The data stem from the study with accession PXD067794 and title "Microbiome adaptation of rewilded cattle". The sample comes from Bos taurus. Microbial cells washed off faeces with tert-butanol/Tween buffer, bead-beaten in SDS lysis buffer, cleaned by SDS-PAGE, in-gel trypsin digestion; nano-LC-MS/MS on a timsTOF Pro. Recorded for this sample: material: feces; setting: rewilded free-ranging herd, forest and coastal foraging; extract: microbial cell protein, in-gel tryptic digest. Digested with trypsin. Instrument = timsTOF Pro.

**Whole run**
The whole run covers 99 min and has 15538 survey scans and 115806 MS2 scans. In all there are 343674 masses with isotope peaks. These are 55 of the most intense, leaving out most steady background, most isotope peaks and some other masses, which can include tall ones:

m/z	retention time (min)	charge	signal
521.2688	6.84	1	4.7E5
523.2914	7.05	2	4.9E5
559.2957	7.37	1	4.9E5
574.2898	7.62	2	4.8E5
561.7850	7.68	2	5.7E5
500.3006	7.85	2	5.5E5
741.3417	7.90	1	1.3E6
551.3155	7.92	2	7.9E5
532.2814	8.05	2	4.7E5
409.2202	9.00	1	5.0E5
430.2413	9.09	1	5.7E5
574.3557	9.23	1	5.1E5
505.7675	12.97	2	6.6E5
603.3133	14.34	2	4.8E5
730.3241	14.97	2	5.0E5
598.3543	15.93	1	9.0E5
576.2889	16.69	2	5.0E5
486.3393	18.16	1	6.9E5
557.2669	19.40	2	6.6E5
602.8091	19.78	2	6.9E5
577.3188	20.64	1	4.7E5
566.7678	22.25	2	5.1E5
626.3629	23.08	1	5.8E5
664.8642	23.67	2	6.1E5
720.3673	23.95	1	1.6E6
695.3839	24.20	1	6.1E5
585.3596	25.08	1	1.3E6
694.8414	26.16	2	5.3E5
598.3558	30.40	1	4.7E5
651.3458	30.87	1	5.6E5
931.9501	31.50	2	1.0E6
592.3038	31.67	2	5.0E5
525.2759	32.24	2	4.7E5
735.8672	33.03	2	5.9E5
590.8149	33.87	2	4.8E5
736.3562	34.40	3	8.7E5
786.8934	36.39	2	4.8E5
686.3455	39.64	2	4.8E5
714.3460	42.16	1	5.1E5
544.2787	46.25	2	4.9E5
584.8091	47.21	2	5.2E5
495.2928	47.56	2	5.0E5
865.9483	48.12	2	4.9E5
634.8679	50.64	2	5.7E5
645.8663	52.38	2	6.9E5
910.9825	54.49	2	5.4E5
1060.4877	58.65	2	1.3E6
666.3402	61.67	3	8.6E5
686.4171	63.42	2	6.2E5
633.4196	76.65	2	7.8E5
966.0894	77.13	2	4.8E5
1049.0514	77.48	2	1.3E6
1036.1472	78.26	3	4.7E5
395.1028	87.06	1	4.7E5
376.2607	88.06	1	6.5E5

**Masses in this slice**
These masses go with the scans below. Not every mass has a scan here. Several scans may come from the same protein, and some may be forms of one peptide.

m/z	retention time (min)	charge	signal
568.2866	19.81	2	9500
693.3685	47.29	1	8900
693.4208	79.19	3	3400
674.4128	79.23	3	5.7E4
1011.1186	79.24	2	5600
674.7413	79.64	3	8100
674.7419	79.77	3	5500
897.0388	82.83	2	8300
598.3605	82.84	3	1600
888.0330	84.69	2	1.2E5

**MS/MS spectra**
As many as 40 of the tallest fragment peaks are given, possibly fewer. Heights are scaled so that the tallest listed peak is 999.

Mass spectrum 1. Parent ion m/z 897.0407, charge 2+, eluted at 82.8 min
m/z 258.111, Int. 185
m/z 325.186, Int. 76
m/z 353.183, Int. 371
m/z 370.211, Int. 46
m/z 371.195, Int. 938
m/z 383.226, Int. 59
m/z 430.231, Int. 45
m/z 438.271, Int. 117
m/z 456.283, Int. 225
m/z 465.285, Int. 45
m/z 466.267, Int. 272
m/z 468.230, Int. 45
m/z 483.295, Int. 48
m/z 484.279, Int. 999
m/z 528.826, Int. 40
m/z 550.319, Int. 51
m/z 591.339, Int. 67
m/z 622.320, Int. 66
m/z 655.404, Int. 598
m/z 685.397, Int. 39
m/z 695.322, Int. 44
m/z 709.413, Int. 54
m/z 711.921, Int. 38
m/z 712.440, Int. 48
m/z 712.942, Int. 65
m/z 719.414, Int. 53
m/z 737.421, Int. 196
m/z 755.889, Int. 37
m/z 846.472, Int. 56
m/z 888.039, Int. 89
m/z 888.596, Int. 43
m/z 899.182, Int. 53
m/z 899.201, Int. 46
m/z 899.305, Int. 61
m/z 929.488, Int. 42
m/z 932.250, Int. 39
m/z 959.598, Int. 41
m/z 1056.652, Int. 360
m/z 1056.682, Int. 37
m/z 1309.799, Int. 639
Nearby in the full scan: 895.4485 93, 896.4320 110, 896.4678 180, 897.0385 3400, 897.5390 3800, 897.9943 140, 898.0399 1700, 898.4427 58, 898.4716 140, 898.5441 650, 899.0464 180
Labelled peaks:
258.11: b2
353.18: b3-H2O
371.20: b3
456.28: a4
466.27: b4-H2O
484.28: b4
528.83: y9++
655.40: y12++
719.41: b7-H2O
737.42: b7
888.04: precursor-H2O++
959.60: y8
1056.65: y9
1309.80: y12
Top candidate: Q[Deamidated]QLIPGVPFLLQALVR
Est. probability: 65%
Next best: QQ[Deamidated]LIPGVPFLLQALVR [15%]; none of these [20%]
The peaks do not settle the modification site.

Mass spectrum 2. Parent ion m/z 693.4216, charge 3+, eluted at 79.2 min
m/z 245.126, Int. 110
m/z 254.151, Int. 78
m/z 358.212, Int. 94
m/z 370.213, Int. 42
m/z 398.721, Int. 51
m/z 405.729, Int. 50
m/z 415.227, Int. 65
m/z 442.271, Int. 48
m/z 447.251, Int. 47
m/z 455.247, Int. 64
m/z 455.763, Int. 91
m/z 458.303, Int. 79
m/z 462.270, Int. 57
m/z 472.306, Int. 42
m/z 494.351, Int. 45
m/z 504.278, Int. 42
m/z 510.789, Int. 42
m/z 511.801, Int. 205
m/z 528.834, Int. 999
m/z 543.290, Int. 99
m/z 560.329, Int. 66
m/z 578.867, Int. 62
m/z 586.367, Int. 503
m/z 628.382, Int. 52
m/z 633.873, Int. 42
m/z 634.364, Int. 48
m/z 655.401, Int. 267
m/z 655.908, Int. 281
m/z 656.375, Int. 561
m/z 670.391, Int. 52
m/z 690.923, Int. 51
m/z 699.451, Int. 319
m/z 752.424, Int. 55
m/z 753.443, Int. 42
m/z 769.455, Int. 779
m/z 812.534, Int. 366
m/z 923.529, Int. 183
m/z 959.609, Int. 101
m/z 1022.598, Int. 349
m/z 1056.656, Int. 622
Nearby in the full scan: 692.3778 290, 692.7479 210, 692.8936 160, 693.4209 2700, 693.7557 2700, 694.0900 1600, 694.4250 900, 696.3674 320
Labelled peaks:
245.13: internal PF
254.15: internal PGV
358.21: internal PFL
415.23: b3
458.30: y4
462.27: b8++
511.80: b9++
528.83: y9++
543.29: b4
560.33: b10++
586.37: y5
633.87: b11++
655.40: y12++
655.91: y12++ isotope
656.38: b5
670.39: internal PFLLQA
699.45: y6
752.42: b6-NH3
769.46: b6
812.53: y7
923.53: b8
959.61: y8
1022.60: b9
1056.66: y9
Top candidate: [Carbamidomethyl]-TKQQLIPGVPFLLQALVR
Est. probability: 45%
Next best: TK[Carbamidomethyl]QQLIPGVPFLLQALVR [20%]; none of these [35%]
The peaks do not settle the modification site.

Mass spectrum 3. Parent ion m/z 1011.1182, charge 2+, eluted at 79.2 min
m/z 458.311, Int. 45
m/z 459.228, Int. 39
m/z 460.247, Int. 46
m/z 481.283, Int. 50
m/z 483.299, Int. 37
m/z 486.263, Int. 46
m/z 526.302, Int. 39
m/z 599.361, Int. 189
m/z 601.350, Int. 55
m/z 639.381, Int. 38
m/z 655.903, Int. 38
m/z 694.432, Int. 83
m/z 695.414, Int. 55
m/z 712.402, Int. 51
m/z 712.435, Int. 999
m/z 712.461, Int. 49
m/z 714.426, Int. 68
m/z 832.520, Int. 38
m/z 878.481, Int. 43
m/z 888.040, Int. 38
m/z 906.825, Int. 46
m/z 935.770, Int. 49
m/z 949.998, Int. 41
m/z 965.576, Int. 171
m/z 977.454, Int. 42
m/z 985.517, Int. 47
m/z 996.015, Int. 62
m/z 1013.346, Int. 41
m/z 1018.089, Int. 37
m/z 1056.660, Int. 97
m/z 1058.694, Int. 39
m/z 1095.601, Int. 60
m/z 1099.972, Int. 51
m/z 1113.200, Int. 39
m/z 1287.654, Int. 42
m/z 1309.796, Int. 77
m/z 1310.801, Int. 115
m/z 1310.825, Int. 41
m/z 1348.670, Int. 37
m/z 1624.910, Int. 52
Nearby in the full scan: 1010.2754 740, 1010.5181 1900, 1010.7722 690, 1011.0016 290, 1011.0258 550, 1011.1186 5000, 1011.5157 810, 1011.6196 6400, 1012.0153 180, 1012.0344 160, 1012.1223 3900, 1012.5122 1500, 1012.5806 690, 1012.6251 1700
Labelled peaks:
458.31: y4
483.30: b9++
486.26: b4
599.36: b5
694.43: b6-H2O
695.41: b6-NH3
712.44: b6
832.52: y15++
888.04: y16-NH3++
965.58: b9
1056.66: y9
1309.80: y12
1310.80: y12 isotope
Top candidate: TKQQLIPGVPFLLQALVR
Est. probability: 90%
Next best: none close

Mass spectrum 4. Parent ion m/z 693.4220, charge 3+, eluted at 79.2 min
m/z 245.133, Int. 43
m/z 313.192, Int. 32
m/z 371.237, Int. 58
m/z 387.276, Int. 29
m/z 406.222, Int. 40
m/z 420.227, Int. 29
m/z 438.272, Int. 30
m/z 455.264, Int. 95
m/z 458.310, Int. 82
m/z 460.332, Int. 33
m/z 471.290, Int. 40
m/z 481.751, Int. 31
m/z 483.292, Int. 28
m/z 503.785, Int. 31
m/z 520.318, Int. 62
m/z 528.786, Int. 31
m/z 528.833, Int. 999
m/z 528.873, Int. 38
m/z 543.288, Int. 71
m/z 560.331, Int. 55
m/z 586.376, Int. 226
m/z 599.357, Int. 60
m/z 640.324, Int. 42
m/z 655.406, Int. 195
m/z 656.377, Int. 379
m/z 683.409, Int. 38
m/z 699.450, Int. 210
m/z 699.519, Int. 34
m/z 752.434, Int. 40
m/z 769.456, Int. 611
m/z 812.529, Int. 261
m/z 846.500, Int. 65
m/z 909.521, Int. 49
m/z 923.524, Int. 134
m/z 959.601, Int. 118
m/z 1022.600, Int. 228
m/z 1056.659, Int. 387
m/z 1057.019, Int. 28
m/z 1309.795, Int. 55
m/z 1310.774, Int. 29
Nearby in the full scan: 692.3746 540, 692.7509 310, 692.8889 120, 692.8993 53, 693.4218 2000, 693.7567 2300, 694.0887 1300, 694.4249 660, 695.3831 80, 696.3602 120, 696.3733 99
Relative to scan 3, the neutral mass is about 57.02 Da heavier. The peaks in common include scan 3's y4, y9 and y12. Shifted by that mass: that scan's b4 to 543.29, b5 to 656.38, b6 to 769.46, b9 to 1022.60.
Labelled peaks:
387.28: y3
458.31: y4
483.29: internal QQLI
520.32: y9-NH3++
528.83: y9++
543.29: b4
560.33: b10++
586.38: y5
599.36: internal PFLLQ
655.41: y12++
656.38: b5
699.45: y6
752.43: b6-NH3
769.46: b6
812.53: y7
846.50: b15++
923.52: b8
959.60: y8
1022.60: b9
1056.66: y9
1309.80: y12
Top candidate: [Carbamidomethyl]-TKQQLIPGVPFLLQALVR
Est. probability: 60%
Next best: TK[Carbamidomethyl]QQLIPGVPFLLQALVR [5%]; none of these [35%]
The peaks do not settle the modification site.

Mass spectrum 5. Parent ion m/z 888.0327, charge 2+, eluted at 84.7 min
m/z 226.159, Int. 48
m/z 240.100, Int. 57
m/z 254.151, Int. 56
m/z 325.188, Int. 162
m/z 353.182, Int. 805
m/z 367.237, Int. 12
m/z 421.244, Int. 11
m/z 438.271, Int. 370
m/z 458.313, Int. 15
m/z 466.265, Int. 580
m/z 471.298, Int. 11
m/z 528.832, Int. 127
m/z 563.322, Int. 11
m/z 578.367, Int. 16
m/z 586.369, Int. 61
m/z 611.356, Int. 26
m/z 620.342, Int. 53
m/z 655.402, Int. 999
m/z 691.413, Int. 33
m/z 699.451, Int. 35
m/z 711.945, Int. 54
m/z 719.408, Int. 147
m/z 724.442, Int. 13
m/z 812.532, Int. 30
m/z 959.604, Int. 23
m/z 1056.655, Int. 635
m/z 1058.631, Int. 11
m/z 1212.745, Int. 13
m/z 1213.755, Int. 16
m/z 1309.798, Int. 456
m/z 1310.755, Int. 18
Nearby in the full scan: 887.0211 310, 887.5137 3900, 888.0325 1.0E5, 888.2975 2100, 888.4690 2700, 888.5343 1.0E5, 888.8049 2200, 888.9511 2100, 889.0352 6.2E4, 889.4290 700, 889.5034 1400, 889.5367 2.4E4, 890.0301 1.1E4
Compared with scan 3, this peptide measures about 246.17 Da lighter. The peaks in common include that scan's y4, y9 and y12. Moved by the same mass: scan 3's b5 to 353.18 (b3 here), b6 to 466.27 (b4 here), b9 to 719.41 (b7 here).
Labelled peaks:
240.10: b2
254.15: internal PGV
325.19: a3
353.18: b3
367.24: internal IPGV
438.27: a4
458.31: y4
466.27: b4
471.30: internal PFLL
528.83: y9++
563.32: b5
578.37: y10++
586.37: y5
611.36: internal PGVPFL
620.34: b6
655.40: y12++
691.41: a7
699.45: y6
711.95: y13++
719.41: b7
812.53: y7
959.60: y8
1056.66: y9
1212.75: y11
1213.76: y11 isotope
1309.80: y12
Top candidate: [Gln->pyro-Glu]-QQLIPGVPFLLQALVR
Est. probability: 99%
Next best: none close

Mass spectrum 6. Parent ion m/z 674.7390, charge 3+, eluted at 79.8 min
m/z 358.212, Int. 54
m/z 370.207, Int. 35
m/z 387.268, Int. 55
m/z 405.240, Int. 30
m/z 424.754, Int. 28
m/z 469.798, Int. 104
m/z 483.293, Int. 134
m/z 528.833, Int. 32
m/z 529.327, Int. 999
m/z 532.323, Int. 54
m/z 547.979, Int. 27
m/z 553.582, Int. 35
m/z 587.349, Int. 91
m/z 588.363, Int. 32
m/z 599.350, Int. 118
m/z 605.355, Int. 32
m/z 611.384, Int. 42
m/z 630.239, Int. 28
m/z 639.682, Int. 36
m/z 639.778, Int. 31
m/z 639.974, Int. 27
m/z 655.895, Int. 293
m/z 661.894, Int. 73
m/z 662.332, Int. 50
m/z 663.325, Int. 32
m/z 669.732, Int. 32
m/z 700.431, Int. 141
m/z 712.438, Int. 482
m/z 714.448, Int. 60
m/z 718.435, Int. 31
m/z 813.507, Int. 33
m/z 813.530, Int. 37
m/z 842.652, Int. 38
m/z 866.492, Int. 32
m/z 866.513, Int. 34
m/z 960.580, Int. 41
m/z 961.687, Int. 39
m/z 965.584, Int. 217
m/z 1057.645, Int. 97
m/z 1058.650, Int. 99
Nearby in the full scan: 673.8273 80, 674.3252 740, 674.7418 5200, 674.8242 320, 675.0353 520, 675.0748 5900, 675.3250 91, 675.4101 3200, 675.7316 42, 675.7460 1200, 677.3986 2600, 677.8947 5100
Relative to scan 3, this peptide measures about 0.97 Da heavier. Shared peaks include scan 3's b5, b6, b9 and b9++. Moved by the same mass: that scan's y9 to 1057.65.
Labelled peaks:
358.21: b3
370.21: internal QQL
387.27: y3
405.24: b7++
424.75: b8-H2O++
483.29: b9++
529.33: y9++
587.35: y5
599.35: b5
605.36: b11++
655.90: y12++
661.89: b12++
700.43: y6
712.44: b6
718.44: b13++
813.53: y7
866.51: b8
960.58: y8
965.58: b9
1057.65: y9
1058.65: y9 isotope
Top candidate: TKQQLIPGVPFLLQ[Deamidated]ALVR
Est. probability: 95%
Next best: none close

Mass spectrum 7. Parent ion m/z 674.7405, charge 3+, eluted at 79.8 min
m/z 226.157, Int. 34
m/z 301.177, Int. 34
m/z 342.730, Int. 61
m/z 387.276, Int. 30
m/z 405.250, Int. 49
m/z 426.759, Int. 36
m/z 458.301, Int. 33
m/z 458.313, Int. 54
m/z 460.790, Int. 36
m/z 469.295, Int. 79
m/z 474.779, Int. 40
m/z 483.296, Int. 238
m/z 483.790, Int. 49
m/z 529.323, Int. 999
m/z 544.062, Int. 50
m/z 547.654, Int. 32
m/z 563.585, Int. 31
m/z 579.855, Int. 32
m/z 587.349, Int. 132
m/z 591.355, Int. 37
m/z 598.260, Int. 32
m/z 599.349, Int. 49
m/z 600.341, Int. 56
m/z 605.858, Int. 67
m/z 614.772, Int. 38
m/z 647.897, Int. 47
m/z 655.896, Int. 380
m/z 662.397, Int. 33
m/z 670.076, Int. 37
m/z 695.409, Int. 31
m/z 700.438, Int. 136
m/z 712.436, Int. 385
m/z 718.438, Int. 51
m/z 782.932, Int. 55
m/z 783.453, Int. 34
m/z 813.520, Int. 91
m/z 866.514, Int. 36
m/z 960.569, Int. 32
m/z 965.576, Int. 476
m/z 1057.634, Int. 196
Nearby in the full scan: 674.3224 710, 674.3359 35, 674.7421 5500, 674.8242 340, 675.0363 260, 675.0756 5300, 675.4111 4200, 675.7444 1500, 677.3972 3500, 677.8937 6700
Same precursor as scan 6 and at about the same time. The peaks in common include that scan's y3, y5, y6, y7, y8, y9, y9++ and y12++.
Labelled peaks:
387.28: y3
405.25: b7++
458.31: y4
474.78: b9-NH3++
483.30: b9++
529.32: y9++
587.35: y5
599.35: b5
600.34: internal PFLLQ[Deamidated]
655.90: y12++
695.41: b6-NH3
700.44: y6
712.44: b6
718.44: b13++
813.52: y7
866.51: b8
960.57: y8
965.58: b9
1057.63: y9
Top candidate: TKQQLIPGVPFLLQ[Deamidated]ALVR
Est. probability: 99%
Next best: none close

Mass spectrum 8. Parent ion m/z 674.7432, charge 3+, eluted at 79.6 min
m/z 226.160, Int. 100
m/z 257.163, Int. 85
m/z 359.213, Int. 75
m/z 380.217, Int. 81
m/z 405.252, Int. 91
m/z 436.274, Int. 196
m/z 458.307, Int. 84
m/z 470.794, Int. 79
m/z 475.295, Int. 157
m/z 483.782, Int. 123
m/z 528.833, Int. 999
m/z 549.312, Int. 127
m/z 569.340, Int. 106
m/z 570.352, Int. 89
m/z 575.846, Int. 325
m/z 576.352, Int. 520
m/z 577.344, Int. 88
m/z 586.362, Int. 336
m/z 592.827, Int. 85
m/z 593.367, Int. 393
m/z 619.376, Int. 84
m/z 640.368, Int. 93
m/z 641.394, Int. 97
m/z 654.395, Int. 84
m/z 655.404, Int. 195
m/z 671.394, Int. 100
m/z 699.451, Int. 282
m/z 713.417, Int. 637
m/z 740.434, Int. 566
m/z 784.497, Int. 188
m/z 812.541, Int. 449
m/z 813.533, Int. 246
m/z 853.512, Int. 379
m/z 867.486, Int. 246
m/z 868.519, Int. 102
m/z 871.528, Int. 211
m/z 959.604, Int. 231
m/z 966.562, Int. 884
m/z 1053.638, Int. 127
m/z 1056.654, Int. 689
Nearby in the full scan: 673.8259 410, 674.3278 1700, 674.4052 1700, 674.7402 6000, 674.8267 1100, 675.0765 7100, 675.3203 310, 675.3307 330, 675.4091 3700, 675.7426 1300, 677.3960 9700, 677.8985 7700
Labelled peaks:
257.16: y2-NH3
458.31: y4
483.78: b9++
528.83: y9++
569.34: y5-NH3
586.36: y5
655.40: y12++
699.45: y6
713.42: b6
812.54: y7
867.49: b8
959.60: y8
966.56: b9
1056.65: y9
Top candidate: TKQQ[Deamidated]LIPGVPFLLQALVR
Est. probability: 50%
Next best: TKQ[Deamidated]QLIPGVPFLLQALVR [40%]; none of these [10%]
The peaks do not settle the modification site.

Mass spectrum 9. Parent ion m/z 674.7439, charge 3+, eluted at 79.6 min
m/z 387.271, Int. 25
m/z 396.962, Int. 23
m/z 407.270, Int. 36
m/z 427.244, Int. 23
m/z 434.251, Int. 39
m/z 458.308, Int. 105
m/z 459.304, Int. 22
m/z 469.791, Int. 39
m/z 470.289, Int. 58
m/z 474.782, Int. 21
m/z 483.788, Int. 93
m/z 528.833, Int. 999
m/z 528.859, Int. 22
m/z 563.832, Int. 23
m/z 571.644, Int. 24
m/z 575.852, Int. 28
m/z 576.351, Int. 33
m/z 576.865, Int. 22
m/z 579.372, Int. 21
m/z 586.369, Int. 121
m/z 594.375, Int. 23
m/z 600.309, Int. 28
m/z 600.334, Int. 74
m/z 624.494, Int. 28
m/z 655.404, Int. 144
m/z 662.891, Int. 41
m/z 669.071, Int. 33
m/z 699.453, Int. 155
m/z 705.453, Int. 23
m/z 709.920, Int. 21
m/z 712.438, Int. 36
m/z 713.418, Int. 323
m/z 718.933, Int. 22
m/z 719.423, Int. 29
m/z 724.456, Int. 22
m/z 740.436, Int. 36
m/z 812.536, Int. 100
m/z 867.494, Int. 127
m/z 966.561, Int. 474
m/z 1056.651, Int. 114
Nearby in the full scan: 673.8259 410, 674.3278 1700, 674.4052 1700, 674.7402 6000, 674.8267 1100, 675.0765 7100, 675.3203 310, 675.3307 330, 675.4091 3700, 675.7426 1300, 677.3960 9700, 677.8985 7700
Compared with scan 3, the neutral mass is about 0.99 Da heavier. The peaks in common include that scan's y4 and y9. Shifted by that mass, divided by the ion's charge: scan 3's b5 to 600.33, b6 to 713.42, b9 to 966.56, b9++ to 483.79.
Labelled peaks:
387.27: y3
434.25: b8++
458.31: y4
474.78: b9-H2O++
483.79: b9++
528.83: y9++
586.37: y5
600.33: b5
655.40: y12++
669.07: precursor-NH3+++
699.45: y6
709.92: b13-H2O++
713.42: b6
718.93: b13++
812.54: y7
867.49: b8
966.56: b9
1056.65: y9
Top candidate: TKQQ[Deamidated]LIPGVPFLLQALVR
Est. probability: 50%
Next best: TKQ[Deamidated]QLIPGVPFLLQALVR [45%]
The peaks do not settle the modification site.

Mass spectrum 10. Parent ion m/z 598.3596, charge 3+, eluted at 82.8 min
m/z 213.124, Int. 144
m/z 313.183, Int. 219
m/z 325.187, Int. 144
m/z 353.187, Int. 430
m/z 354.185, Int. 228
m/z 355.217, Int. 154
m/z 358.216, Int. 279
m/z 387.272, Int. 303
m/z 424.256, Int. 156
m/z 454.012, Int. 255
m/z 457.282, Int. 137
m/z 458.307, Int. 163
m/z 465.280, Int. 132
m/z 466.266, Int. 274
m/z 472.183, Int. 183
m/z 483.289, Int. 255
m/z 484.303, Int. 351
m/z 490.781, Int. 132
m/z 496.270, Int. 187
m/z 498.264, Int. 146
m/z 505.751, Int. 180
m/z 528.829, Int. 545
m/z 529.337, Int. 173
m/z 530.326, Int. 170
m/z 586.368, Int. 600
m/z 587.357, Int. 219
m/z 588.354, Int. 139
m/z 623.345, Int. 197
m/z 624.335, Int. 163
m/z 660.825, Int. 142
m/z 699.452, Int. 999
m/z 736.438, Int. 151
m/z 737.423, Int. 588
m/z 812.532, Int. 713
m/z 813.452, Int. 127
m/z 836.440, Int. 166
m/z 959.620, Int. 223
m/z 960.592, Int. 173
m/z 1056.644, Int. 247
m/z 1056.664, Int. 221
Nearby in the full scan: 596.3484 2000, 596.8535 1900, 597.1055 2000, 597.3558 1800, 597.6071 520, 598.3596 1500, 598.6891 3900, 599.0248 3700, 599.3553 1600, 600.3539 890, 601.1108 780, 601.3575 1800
Labelled peaks:
353.19: b3-NH3
387.27: y3
457.28: internal VPFL
458.31: y4
465.28: b4-H2O
466.27: b4-NH3
483.29: b4
528.83: y9++
586.37: y5
699.45: y6
736.44: b7
812.53: y7
959.62: y8
1056.66: y9
Top candidate: QQLIPGVPFLLQALVR picked at isotope +1
Est. probability: 40%
Next best: Q[Deamidated]QLIPGVPFLLQALVR [30%]; QQ[Deamidated]LIPGVPFLLQALVR [10%]; none of these [20%]

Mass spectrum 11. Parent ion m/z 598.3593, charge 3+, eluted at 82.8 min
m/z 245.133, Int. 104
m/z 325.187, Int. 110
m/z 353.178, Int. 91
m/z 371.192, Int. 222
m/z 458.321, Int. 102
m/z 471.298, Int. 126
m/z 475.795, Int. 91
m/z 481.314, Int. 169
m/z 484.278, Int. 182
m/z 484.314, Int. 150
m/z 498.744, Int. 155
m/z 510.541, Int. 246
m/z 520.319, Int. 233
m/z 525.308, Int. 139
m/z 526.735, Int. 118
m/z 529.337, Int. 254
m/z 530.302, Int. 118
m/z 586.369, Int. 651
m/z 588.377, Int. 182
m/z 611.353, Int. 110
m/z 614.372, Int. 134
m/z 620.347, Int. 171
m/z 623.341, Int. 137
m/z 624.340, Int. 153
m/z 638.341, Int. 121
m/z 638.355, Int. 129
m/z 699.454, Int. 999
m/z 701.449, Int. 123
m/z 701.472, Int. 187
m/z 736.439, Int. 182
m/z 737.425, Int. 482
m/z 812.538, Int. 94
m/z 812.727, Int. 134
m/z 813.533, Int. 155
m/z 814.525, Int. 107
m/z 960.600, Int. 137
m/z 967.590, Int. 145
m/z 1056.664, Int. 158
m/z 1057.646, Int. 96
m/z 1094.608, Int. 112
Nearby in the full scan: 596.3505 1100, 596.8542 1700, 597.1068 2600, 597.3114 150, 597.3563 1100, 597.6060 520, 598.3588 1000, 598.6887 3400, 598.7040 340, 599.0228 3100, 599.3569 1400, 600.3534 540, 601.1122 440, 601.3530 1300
Against scan 5, this peptide measures about 18.01 Da heavier. Shared peaks include that scan's y5, y6, y7 and y9. Shifted by that mass: scan 5's b3 to 371.19, b4 to 484.28, b6 to 638.36, b7 to 737.43.
Labelled peaks:
353.18: b3-H2O
371.19: b3
471.30: internal PFLL
484.28: b4
520.32: y9-NH3++
586.37: y5
611.35: internal PGVPFL
620.35: b6-H2O
638.36: b6
699.45: y6
737.43: b7
812.54: y7
1056.66: y9
Top candidate: Q[Deamidated]QLIPGVPFLLQALVR
Est. probability: 65%
Next best: QQ[Deamidated]LIPGVPFLLQALVR [25%]
The peaks do not settle the modification site.

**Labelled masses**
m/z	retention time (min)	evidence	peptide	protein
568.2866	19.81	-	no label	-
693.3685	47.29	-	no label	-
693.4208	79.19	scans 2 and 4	[Carbamidomethyl]-TKQQLIPGVPFLLQALVR (uncertain)	C4, if the peptide is right
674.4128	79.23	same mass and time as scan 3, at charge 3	TKQQLIPGVPFLLQALVR	C4
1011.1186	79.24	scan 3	TKQQLIPGVPFLLQALVR	C4
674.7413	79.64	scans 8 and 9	TKQQ[Deamidated]LIPGVPFLLQALVR (site uncertain)	C4
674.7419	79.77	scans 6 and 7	TKQQLIPGVPFLLQ[Deamidated]ALVR	C4
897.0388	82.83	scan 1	Q[Deamidated]QLIPGVPFLLQALVR (site uncertain)	C4
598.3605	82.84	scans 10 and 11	Q[Deamidated]QLIPGVPFLLQALVR (site uncertain)	C4
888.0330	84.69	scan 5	[Gln->pyro-Glu]-QQLIPGVPFLLQALVR	C4

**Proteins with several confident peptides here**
- Scans 1, 3, 5, 6, 7, 8, 9 and 11: 2 peptides of Complement C4 (C4, P01030). These scans cover residues 373-390 of its 1741 residues. Scans 2, 4 and 10 may belong here too.